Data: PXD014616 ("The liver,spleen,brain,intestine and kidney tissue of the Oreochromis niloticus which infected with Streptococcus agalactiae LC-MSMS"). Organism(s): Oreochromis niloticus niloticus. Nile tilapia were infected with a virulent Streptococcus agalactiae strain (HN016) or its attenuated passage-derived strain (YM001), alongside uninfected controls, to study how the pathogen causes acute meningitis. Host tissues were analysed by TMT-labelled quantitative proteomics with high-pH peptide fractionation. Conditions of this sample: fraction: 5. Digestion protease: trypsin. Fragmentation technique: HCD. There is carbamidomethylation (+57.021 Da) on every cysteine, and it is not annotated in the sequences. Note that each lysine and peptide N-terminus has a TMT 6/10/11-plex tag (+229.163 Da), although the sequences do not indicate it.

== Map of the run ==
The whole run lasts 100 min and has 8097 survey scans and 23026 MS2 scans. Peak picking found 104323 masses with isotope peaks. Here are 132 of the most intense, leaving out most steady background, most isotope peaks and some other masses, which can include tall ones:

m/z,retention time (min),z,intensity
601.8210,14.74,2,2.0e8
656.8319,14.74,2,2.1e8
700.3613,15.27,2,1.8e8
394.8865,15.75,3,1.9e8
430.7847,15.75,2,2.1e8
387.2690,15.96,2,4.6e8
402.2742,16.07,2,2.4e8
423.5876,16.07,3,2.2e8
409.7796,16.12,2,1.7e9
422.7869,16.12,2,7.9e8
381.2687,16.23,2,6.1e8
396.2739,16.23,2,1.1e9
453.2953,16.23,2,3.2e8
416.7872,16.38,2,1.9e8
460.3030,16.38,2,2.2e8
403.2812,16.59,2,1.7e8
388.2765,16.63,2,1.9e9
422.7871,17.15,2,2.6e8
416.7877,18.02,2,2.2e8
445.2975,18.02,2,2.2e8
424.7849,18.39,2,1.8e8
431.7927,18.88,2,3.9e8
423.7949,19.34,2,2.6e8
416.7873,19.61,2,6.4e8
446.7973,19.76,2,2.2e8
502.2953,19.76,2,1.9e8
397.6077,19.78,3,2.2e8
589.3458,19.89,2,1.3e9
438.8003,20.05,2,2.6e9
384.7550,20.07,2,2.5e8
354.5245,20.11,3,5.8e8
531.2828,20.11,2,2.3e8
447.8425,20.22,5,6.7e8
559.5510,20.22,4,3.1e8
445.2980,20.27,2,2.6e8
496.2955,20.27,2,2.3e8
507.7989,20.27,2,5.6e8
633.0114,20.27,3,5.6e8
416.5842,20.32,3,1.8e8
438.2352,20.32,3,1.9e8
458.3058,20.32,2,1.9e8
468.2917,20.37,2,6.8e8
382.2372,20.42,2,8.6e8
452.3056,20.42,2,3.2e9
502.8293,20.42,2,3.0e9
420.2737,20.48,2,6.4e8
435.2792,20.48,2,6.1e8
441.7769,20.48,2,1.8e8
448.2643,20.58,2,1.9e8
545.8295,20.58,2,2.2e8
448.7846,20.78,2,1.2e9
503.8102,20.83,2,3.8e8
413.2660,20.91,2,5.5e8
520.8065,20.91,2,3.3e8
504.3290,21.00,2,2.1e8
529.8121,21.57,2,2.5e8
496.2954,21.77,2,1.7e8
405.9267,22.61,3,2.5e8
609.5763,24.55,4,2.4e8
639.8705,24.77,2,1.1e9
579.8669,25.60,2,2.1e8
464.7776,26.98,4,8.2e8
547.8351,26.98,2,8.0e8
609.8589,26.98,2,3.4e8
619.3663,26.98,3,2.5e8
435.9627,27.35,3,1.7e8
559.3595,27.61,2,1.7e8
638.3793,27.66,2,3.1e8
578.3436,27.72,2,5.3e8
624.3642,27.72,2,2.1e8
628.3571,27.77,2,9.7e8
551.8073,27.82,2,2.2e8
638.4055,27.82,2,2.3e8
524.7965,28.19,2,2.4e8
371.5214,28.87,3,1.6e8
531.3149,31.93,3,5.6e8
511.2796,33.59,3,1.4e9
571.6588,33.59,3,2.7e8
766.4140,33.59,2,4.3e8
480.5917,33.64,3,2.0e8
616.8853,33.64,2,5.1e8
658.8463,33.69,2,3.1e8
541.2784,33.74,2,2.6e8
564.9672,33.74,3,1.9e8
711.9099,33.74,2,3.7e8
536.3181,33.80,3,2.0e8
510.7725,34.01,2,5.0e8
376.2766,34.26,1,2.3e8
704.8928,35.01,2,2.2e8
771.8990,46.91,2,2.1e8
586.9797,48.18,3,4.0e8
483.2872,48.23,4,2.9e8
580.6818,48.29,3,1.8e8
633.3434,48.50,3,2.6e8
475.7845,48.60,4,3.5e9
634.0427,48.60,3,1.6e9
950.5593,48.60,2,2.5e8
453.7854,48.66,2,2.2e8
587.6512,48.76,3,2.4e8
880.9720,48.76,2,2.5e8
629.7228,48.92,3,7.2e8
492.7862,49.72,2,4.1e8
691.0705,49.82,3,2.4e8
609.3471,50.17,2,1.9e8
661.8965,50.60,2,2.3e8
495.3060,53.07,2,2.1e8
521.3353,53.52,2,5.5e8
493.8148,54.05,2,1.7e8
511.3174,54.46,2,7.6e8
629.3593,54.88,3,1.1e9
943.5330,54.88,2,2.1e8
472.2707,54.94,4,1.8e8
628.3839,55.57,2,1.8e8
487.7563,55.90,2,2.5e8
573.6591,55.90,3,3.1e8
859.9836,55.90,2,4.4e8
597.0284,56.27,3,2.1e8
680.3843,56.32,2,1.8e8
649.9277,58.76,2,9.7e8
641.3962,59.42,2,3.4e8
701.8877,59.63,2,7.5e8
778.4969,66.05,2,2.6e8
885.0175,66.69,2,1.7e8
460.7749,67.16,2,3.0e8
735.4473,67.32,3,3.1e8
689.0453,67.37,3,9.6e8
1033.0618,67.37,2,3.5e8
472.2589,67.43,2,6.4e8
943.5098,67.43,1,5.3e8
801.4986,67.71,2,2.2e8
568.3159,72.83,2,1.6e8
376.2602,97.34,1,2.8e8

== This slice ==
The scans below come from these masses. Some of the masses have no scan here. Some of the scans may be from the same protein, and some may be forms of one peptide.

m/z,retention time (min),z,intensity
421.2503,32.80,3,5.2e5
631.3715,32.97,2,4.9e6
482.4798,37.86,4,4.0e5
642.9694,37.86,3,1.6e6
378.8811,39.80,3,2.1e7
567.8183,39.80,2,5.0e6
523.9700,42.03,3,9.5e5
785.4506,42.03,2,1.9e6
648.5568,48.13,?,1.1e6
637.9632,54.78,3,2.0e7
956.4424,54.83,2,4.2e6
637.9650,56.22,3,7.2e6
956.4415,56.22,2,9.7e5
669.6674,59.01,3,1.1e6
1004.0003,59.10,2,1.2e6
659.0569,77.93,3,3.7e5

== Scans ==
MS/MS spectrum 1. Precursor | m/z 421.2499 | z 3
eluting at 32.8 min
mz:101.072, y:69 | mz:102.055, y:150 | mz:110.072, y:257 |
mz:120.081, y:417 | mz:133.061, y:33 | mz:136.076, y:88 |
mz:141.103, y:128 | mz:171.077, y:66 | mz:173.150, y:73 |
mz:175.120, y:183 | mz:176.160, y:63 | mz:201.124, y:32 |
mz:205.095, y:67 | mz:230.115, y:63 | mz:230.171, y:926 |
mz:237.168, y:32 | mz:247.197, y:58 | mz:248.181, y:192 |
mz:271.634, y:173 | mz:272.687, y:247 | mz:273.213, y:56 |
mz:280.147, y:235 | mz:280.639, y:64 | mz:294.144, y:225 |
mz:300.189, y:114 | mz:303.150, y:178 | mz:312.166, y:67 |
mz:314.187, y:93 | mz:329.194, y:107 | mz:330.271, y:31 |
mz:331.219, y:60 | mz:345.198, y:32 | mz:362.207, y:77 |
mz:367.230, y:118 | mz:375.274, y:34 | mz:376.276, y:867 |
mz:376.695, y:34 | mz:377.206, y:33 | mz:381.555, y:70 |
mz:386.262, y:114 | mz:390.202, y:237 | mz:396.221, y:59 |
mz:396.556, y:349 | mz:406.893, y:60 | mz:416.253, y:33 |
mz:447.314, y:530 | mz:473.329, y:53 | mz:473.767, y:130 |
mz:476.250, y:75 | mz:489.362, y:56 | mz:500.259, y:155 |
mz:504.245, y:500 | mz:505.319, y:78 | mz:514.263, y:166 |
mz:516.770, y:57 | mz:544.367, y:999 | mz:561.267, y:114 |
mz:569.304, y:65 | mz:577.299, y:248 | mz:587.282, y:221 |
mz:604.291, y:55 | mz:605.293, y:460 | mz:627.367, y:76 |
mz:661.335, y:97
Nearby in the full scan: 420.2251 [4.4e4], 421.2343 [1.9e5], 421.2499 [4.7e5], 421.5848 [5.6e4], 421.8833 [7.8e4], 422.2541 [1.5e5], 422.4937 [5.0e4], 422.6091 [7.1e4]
Best hit: CNTLPAK
P(correct): 99%
Competing matches: none found
Interpreted peaks:
* 230.171 = whole tag
* 272.687 = y3++
* 362.207 = a1
* 376.276 = y1
* 390.202 = b1
* 447.314 = y2
* 476.250 = a2
* 504.245 = b2
* 544.367 = y3
* 577.299 = a3
* 587.282 = b3-H2O
* 605.293 = b3

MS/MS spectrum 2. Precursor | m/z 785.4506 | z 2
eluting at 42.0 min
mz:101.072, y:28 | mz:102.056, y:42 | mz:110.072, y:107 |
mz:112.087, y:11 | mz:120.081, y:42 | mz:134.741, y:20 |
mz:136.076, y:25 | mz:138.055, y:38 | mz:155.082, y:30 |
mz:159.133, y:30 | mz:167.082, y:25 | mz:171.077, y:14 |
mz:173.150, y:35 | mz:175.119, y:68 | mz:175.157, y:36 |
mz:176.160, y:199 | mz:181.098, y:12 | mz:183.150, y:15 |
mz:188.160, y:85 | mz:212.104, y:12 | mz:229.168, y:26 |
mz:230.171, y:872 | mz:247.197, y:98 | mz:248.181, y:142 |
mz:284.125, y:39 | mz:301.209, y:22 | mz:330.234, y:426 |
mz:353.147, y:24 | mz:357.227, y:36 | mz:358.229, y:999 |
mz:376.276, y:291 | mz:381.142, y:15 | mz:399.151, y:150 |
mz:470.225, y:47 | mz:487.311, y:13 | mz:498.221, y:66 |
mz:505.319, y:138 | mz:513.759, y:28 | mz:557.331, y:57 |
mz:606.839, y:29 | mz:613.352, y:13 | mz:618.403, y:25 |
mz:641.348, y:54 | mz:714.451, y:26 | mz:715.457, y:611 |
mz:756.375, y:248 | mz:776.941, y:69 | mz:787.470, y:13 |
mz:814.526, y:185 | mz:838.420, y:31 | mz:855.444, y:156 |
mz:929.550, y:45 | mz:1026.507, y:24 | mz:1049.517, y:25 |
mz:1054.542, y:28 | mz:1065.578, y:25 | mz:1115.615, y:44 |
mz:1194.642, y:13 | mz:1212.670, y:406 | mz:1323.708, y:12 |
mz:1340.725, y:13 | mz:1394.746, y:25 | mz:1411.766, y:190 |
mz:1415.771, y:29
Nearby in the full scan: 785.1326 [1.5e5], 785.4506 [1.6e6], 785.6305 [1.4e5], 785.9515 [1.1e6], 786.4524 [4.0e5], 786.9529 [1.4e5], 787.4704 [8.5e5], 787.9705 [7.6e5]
Best hit: QPGEDVPIEK
P(correct): 99%
Competing matches: none found
Interpreted peaks:
* 101.072 = imm. Q
* 102.056 = imm. E
* 155.082 = internal-PG
* 230.171 = whole tag
* 284.125 = internal-PGE
* 330.234 = a1
* 358.229 = b1
* 376.276 = y1
* 399.151 = internal-PGED
* 487.311 = y2-H2O
* 498.221 = internal-PGEDV
* 505.319 = y2
* 606.839 = y9++
* 613.352 = a4
* 618.403 = y3
* 641.348 = b4
* 715.457 = y4
* 756.375 = b5
* 776.941 = precursor-NH3++
* 814.526 = y5
* 838.420 = b6-NH3
* 855.444 = b6
* 929.550 = y6
* 1065.578 = b8
* 1115.615 = y8
* 1212.670 = y9

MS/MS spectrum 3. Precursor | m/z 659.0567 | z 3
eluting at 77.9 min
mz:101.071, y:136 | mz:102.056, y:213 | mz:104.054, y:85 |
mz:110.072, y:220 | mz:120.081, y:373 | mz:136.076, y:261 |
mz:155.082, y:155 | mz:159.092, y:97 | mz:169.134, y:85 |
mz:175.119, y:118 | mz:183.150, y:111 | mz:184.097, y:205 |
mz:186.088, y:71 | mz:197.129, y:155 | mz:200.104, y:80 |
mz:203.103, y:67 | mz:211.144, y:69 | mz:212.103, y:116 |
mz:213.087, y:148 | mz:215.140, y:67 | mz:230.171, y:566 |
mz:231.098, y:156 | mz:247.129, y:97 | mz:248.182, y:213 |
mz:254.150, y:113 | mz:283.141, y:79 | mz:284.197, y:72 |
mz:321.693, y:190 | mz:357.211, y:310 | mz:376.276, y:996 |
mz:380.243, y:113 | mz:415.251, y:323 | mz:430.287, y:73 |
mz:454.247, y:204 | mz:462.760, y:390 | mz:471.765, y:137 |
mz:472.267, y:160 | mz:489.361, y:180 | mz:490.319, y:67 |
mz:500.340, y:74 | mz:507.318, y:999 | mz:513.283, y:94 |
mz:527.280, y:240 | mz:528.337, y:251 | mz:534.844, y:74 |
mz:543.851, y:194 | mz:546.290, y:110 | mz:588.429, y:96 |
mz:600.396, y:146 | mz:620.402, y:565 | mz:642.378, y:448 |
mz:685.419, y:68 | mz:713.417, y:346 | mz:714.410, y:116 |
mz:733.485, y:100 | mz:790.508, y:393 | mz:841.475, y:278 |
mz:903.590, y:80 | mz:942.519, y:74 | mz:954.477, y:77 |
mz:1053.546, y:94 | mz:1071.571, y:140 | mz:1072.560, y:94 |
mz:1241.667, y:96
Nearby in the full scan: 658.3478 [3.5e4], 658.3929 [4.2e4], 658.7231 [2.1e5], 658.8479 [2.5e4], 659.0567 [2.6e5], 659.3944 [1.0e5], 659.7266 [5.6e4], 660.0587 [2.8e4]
Best hit: ANINAQTELGLLMK via the M+1 peak
P(correct): 99%
Competing matches: none found
Interpreted peaks:
* 101.071 = imm. Q
* 102.056 = imm. E
* 104.054 = imm. M
* 186.088 = internal-NA
* 200.104 = internal-AQ
* 203.103 = internal-TE-CO
* 213.087 = internal-TE-H2O
* 230.171 = whole tag
* 231.098 = internal-TE
* 284.197 = internal-LGL
* 376.276 = y1
* 415.251 = b2
* 500.340 = a3
* 507.318 = y2
* 528.337 = b3
* 620.402 = y3
* 642.378 = b4
* 685.419 = a5
* 713.417 = b5
* 733.485 = y4
* 790.508 = y5
* 841.475 = b6
* 903.590 = y6
* 942.519 = b7
* 1053.546 = b8-H2O
* 1071.571 = b8
* 1241.667 = b10

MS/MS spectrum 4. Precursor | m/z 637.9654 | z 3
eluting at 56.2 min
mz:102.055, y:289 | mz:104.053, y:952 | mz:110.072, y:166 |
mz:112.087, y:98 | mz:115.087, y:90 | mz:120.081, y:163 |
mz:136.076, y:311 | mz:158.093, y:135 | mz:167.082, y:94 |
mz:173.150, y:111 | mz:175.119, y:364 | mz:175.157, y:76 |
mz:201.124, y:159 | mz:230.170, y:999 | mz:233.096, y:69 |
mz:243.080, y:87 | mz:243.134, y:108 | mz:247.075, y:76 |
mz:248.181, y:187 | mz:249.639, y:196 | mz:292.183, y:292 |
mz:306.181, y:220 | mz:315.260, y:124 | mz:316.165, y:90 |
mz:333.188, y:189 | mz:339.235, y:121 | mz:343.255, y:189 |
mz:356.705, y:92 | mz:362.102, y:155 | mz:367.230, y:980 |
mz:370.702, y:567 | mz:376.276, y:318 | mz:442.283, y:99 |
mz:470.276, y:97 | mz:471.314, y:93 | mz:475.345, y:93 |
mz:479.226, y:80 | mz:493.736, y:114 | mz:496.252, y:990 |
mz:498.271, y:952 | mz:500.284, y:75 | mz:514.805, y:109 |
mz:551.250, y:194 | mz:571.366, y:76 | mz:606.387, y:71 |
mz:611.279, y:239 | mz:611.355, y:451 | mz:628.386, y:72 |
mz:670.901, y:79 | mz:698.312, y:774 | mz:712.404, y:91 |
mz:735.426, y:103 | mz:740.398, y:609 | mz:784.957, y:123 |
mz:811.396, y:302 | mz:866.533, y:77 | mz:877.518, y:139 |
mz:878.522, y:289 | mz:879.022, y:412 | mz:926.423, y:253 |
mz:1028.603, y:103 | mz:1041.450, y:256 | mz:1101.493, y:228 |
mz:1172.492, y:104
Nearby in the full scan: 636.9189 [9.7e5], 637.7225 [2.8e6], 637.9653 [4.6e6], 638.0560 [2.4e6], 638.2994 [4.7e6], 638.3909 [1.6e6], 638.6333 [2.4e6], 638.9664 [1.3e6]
Best hit: HMLEMN(deam)DLSDYGTR
P(correct): 99%
Competing matches: none found
Interpreted peaks:
* 102.055 = imm. E
* 104.053 = imm. M
* 110.072 = imm. H
* 112.087 = imm. R-NH3
* 136.076 = imm. Y
* 158.093 = y1-NH3
* 175.119 = y1
* 201.124 = internal-LS
* 230.170 = whole tag
* 243.134 = internal-LE
* 247.075 = internal-MN(deam)
* 249.639 = b2++
* 306.181 = b3++
* 316.165 = y3-NH3
* 333.188 = y3
* 339.235 = a1
* 362.102 = internal-MN(deam)D
* 367.230 = b1
* 370.702 = b4++
* 470.276 = a2
* 479.226 = y4-NH3
* 493.736 = b6++
* 496.252 = y4
* 498.271 = b2
* 551.250 = b7++
* 611.279 = y5
* 611.355 = b3
* 698.312 = y6
* 712.404 = a4
* 740.398 = b4
* 811.396 = y7
* 926.423 = y8
* 1041.450 = y9
* 1101.493 = b7
* 1172.492 = y10

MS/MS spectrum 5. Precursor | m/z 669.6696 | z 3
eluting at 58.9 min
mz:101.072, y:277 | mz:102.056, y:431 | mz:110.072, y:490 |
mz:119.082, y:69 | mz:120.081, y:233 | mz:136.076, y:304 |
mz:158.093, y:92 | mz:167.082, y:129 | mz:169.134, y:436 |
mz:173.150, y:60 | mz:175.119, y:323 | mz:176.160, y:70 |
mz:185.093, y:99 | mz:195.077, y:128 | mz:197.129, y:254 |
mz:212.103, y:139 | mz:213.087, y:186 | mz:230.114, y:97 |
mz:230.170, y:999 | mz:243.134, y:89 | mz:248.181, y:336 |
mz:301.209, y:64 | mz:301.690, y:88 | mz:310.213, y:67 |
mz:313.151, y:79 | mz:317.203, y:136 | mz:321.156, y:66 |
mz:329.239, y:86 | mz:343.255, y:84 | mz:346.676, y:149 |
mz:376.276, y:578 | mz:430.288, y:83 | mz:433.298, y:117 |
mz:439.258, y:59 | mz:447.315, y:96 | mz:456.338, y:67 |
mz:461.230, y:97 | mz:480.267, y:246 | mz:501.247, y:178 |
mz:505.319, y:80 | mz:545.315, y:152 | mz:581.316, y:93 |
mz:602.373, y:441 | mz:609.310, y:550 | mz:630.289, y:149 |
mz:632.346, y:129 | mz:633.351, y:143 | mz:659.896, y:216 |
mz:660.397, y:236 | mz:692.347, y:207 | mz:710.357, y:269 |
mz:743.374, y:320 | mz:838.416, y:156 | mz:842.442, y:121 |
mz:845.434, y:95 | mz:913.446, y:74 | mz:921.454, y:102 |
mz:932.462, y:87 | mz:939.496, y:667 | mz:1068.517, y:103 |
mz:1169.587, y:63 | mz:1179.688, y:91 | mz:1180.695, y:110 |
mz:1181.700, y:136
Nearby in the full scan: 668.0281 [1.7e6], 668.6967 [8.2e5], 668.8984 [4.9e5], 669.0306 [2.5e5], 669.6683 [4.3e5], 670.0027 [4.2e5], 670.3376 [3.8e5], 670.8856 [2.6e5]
Best hit: SYETQTEPVLEYYR
P(correct): 99%
Competing matches: none found
Interpreted peaks:
* 101.072 = imm. Q
* 102.056 = imm. E
* 136.076 = imm. Y
* 158.093 = y1-NH3
* 175.119 = y1
* 230.170 = whole tag
* 310.213 = internal-PVL
* 317.203 = b1
* 321.156 = y2-NH3
* 439.258 = internal-EPVL
* 480.267 = b2
* 501.247 = y3
* 581.316 = a3
* 609.310 = b3
* 630.289 = y4
* 692.347 = b4-H2O
* 710.357 = b4
* 743.374 = y5
* 838.416 = b5
* 842.442 = y6
* 921.454 = b6-H2O
* 939.496 = y7
* 1068.517 = b7
* 1169.587 = y9

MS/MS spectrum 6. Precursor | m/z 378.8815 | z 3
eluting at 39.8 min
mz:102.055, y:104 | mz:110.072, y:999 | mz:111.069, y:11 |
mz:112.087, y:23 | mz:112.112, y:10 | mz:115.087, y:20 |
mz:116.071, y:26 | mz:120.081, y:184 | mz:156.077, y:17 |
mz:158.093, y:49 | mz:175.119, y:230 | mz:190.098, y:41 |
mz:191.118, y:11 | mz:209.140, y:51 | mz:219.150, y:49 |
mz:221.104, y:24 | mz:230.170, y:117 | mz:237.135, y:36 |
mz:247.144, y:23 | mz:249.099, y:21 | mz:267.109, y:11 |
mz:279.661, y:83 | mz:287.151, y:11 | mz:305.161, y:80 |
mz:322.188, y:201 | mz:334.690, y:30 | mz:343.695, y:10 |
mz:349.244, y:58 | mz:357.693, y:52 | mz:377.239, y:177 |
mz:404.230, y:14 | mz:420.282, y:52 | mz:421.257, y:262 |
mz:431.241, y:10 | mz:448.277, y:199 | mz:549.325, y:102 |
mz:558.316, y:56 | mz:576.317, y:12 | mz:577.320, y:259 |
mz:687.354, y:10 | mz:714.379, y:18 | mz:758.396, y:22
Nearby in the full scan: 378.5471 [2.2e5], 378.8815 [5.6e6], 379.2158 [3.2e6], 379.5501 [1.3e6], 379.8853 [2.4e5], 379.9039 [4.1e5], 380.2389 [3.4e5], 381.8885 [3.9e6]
Best hit: FAEHVFR
P(correct): 99%
Competing matches: none found
Interpreted peaks:
* 102.055 = imm. E
* 110.072 = imm. H
* 112.087 = imm. R-NH3
* 120.081 = imm. F
* 158.093 = y1-NH3
* 175.119 = y1
* 209.140 = internal-HV-CO
* 219.150 = internal-VF-CO
* 230.170 = whole tag
* 237.135 = internal-HV
* 247.144 = internal-VF
* 249.099 = internal-EH-H2O
* 267.109 = internal-EH
* 279.661 = y4++
* 305.161 = y2-NH3
* 322.188 = y2
* 349.244 = a1
* 357.693 = b4++
* 377.239 = b1
* 404.230 = y3-NH3
* 420.282 = a2
* 421.257 = y3
* 448.277 = b2
* 549.325 = a3
* 558.316 = y4
* 577.320 = b3
* 687.354 = y5
* 714.379 = b4
* 758.396 = y6

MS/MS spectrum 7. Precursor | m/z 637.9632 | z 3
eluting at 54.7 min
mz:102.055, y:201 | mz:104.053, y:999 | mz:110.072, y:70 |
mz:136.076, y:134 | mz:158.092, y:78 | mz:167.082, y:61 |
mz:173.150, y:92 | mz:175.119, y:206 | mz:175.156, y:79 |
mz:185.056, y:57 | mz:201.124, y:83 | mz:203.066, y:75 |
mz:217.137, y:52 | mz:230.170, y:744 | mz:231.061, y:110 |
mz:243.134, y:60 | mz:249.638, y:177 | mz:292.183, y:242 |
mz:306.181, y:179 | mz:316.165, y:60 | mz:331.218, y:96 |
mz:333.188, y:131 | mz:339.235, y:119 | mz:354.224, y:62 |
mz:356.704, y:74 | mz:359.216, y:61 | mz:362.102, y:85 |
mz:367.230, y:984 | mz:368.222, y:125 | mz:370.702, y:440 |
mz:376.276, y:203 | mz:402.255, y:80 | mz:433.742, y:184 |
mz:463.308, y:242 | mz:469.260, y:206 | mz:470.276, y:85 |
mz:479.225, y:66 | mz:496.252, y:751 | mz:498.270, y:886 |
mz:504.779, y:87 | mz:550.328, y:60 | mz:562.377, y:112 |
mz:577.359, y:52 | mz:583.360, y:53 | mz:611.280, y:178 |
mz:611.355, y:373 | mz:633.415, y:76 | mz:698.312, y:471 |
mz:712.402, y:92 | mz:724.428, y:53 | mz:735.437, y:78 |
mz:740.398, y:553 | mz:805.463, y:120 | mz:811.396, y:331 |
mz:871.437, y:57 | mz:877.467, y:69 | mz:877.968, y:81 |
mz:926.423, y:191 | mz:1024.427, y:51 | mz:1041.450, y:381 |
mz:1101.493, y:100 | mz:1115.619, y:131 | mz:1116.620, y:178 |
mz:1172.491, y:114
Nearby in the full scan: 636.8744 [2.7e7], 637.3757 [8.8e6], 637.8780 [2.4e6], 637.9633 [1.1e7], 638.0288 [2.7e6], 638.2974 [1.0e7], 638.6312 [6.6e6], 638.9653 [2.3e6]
Same precursor as scan 4. Recurring here: scan 4's y3, y4, y5, y6, y7, y8, y9 and y10.
Best hit: HMLEMN(deam)DLSDYGTR
P(correct): 99%
Competing matches: none found
Interpreted peaks:
* 102.055 = imm. E
* 104.053 = imm. M
* 110.072 = imm. H
* 136.076 = imm. Y
* 158.092 = y1-NH3
* 175.119 = y1
* 185.056 = internal-SD-H2O
* 201.124 = internal-LS
* 203.066 = internal-SD
* 230.170 = whole tag
* 231.061 = internal-N(deam)D
* 243.134 = internal-LE
* 249.638 = b2++
* 306.181 = b3++
* 316.165 = y3-NH3
* 333.188 = y3
* 339.235 = a1
* 362.102 = internal-MN(deam)D
* 367.230 = b1
* 370.702 = b4++
* 470.276 = a2
* 479.225 = y4-NH3
* 496.252 = y4
* 498.270 = b2
* 583.360 = a3
* 611.280 = y5
* 611.355 = b3
* 698.312 = y6
* 712.402 = a4
* 740.398 = b4
* 811.396 = y7
* 871.437 = b5
* 926.423 = y8
* 1024.427 = y9-NH3
* 1041.450 = y9
* 1101.493 = b7
* 1172.491 = y10

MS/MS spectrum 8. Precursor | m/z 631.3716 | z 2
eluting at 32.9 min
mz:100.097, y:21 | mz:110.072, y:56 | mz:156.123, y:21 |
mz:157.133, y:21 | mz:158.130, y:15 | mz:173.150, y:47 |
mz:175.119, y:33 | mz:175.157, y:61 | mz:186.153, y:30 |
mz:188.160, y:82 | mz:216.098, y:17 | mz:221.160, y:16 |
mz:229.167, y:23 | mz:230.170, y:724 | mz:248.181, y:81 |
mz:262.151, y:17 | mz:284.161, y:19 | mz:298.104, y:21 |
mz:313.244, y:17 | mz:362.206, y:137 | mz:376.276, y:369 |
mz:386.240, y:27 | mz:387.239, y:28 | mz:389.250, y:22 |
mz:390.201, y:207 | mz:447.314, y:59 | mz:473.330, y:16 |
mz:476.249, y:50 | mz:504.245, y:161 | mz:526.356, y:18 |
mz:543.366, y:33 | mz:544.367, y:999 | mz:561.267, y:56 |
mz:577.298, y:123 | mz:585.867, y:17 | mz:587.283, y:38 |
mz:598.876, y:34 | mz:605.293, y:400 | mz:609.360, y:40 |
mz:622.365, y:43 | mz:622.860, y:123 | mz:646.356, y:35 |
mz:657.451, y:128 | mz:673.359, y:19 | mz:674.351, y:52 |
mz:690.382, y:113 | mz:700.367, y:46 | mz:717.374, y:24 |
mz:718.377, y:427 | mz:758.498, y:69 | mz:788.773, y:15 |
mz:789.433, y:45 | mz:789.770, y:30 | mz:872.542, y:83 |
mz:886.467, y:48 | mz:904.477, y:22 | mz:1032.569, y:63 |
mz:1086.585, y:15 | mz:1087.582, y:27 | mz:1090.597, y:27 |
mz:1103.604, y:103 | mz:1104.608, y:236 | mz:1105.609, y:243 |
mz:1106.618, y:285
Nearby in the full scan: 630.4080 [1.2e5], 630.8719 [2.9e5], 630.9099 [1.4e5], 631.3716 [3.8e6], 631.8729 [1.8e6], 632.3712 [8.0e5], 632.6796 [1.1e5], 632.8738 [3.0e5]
Same neutral mass as scan 1, at another charge and at about the same time. Shared peaks include scan 1's b1, b2, b3, y1, y2 and y3.
Best hit: CNTLPAK
P(correct): 99%
Competing matches: none found
Interpreted peaks:
* 216.098 = internal-NT
* 230.170 = whole tag
* 362.206 = a1
* 376.276 = y1
* 390.201 = b1
* 447.314 = y2
* 476.249 = a2
* 504.245 = b2
* 526.356 = y3-H2O
* 544.367 = y3
* 577.298 = a3
* 587.283 = b3-H2O
* 605.293 = b3
* 622.365 = precursor-H2O++
* 622.860 = precursor-NH3++
* 657.451 = y4
* 690.382 = a4
* 700.367 = b4-H2O
* 718.377 = b4
* 758.498 = y5
* 872.542 = y6
* 886.467 = b6

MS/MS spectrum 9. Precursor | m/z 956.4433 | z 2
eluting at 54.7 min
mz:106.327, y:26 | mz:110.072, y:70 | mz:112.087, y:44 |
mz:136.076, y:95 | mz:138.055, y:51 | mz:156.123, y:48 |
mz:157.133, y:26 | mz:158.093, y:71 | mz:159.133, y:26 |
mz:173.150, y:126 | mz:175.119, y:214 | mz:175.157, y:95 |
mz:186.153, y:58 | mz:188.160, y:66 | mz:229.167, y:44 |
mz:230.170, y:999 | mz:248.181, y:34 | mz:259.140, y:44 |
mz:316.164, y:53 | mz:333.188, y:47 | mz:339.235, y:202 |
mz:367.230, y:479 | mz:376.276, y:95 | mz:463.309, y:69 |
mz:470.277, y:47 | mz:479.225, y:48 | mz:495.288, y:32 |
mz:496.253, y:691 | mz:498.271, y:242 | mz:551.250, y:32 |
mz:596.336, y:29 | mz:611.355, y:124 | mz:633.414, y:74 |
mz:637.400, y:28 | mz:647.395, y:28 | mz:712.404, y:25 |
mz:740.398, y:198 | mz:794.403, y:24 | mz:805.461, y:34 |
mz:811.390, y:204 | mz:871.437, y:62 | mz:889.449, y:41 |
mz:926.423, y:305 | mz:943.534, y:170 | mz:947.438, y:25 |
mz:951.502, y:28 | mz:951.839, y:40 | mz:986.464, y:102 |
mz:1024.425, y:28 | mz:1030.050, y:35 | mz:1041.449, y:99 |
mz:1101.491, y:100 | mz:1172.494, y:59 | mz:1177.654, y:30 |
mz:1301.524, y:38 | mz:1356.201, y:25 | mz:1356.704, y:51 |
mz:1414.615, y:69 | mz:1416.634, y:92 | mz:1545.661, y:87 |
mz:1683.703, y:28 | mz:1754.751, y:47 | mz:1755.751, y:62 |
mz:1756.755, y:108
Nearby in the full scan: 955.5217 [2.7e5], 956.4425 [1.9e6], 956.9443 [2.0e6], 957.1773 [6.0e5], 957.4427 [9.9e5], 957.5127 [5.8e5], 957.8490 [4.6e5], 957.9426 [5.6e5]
Same neutral mass as scan 4, at another charge. The peaks in common include that scan's b7++, y1, y3, y4, y7, y8, y9 and y10.
Best hit: HMLEMN(deam)DLSDYGTR
P(correct): 99%
Competing matches: none found
Interpreted peaks:
* 110.072 = imm. H
* 112.087 = imm. R-NH3
* 136.076 = imm. Y
* 158.093 = y1-NH3
* 175.119 = y1
* 230.170 = whole tag
* 259.140 = y2-NH3
* 316.164 = y3-NH3
* 333.188 = y3
* 339.235 = a1
* 367.230 = b1
* 470.277 = a2
* 479.225 = y4-NH3
* 496.253 = y4
* 498.271 = b2
* 551.250 = b7++
* 611.355 = b3
* 712.404 = a4
* 740.398 = b4
* 811.390 = y7
* 871.437 = b5
* 926.423 = y8
* 947.438 = precursor-H2O++
* 986.464 = b6
* 1024.425 = y9-NH3
* 1041.449 = y9
* 1101.491 = b7
* 1172.494 = y10
* 1301.524 = y11
* 1414.615 = y12
* 1416.634 = b10
* 1545.661 = y13

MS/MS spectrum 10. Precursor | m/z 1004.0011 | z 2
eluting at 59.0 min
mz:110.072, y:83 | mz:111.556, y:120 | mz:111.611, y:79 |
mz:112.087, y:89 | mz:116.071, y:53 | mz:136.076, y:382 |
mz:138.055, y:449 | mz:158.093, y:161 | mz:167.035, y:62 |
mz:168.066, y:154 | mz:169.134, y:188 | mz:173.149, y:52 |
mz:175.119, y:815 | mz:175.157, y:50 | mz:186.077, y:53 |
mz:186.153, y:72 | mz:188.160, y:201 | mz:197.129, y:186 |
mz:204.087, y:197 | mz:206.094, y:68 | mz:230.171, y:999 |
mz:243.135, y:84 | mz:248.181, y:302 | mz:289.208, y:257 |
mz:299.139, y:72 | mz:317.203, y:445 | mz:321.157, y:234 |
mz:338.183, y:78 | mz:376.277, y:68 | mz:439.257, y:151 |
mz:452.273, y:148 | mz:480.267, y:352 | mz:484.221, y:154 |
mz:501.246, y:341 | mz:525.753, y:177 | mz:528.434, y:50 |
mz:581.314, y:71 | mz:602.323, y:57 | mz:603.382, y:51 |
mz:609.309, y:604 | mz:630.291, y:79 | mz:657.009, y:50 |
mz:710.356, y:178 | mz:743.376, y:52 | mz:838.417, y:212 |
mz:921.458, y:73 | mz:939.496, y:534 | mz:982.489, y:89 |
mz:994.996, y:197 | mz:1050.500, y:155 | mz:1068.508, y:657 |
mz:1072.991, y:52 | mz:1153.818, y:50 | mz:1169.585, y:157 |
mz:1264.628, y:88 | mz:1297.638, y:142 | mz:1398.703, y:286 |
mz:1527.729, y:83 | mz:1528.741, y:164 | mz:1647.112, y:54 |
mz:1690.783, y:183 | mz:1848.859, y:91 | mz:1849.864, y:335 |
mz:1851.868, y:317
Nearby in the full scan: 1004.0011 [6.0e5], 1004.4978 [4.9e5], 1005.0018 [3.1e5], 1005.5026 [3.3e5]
Same neutral mass as scan 5, at another charge and at about the same time. Recurring here: scan 5's b5, b7, y1, y3, y4, y5, y7 and y9.
Best hit: SYETQTEPVLEYYR
P(correct): 99%
Competing matches: none found
Interpreted peaks:
* 112.087 = imm. R-NH3
* 136.076 = imm. Y
* 158.093 = y1-NH3
* 169.134 = internal-PV-CO
* 175.119 = y1
* 197.129 = internal-PV
* 230.171 = whole tag
* 243.135 = internal-LE
* 289.208 = a1
* 317.203 = b1
* 321.157 = y2-NH3
* 338.183 = y2
* 439.257 = internal-EPVL
* 452.273 = a2
* 480.267 = b2
* 484.221 = y3-NH3
* 501.246 = y3
* 581.314 = a3
* 602.323 = internal-PVLEY
* 609.309 = b3
* 630.291 = y4
* 710.356 = b4
* 743.376 = y5
* 838.417 = b5
* 921.458 = b6-H2O
* 939.496 = y7
* 994.996 = precursor-H2O++
* 1050.500 = b7-H2O
* 1068.508 = b7
* 1169.585 = y9
* 1264.628 = b9
* 1297.638 = y10
* 1398.703 = y11
* 1527.729 = y12
* 1690.783 = y13

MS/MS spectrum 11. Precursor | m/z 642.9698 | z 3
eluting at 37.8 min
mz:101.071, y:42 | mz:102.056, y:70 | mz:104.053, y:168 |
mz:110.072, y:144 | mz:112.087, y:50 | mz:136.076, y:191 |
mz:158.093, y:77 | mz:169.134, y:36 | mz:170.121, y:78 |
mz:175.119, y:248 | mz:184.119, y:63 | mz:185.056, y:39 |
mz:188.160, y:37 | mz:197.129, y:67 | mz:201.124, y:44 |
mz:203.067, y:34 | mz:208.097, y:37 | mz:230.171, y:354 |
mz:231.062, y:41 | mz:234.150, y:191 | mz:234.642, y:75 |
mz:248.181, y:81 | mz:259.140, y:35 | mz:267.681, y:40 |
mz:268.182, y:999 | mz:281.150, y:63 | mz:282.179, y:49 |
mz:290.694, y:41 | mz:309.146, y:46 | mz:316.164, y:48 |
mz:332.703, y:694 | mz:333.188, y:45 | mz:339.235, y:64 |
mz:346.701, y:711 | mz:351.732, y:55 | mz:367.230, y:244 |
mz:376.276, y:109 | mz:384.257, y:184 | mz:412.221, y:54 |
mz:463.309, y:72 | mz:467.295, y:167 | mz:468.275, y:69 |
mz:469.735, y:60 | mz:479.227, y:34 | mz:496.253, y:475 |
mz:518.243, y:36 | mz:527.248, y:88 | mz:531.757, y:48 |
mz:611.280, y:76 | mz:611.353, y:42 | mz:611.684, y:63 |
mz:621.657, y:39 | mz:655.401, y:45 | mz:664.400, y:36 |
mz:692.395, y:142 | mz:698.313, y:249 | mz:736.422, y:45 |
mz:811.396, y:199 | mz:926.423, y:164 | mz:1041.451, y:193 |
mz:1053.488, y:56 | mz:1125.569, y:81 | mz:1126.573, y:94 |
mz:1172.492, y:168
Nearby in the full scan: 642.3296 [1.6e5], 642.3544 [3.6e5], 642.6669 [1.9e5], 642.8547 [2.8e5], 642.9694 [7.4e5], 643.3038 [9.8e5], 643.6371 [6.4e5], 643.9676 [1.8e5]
Relative to scan 4, the neutral mass is about 15.01 Da heavier. Recurring here: scan 4's b3, y1, y3, y4, y5, y6, y7 and y8.
Best hit: HMLEM(ox)NDLSDYGTR
P(correct): 98%
Competing matches: none found
Interpreted peaks:
* 102.056 = imm. E
* 104.053 = imm. M
* 110.072 = imm. H
* 112.087 = imm. R-NH3
* 136.076 = imm. Y
* 158.093 = y1-NH3
* 175.119 = y1
* 184.119 = b1++
* 230.171 = whole tag
* 259.140 = y2-NH3
* 316.164 = y3-NH3
* 333.188 = y3
* 339.235 = a1
* 367.230 = b1
* 479.227 = y4-NH3
* 496.253 = y4
* 611.280 = y5
* 611.353 = b3
* 698.313 = y6
* 811.396 = y7
* 926.423 = y8

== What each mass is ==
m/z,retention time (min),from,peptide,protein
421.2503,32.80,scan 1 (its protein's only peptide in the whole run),CNTLPAK,VPS29 (rests on one peptide)
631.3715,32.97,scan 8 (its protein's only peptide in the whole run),CNTLPAK,VPS29 (rests on one peptide)
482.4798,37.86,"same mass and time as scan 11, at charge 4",HMLEM(ox)NDLSDYGTR,cfl1l
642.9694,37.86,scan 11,HMLEM(ox)NDLSDYGTR,cfl1l
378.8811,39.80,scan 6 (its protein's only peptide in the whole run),FAEHVFR,NCALD (rests on one peptide)
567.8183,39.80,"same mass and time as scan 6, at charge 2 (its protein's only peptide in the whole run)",FAEHVFR,NCALD (rests on one peptide)
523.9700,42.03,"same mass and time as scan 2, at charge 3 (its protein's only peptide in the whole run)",QPGEDVPIEK,ACOX3 (rests on one peptide)
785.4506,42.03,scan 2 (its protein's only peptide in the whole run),QPGEDVPIEK,ACOX3 (rests on one peptide)
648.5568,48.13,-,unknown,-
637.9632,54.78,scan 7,HMLEMN(deam)DLSDYGTR,cfl1l
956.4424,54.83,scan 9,HMLEMN(deam)DLSDYGTR,cfl1l
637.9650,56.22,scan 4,HMLEMN(deam)DLSDYGTR,cfl1l
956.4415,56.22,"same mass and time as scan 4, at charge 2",HMLEMN(deam)DLSDYGTR,cfl1l
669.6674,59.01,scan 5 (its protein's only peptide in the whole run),SYETQTEPVLEYYR,ak3 (rests on one peptide)
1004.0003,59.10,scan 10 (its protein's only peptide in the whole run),SYETQTEPVLEYYR,ak3 (rests on one peptide)
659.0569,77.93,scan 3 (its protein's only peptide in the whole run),ANINAQTELGLLMK via the M+1 peak,ak3 (rests on one peptide)

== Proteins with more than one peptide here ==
- Scans 3, 5 and 10: 2 peptides of GTP:AMP phosphotransferase AK3, mitochondrial (ak3, A0A669CV18). These scans cover residues 43-56 and 174-187 of its 223 residues.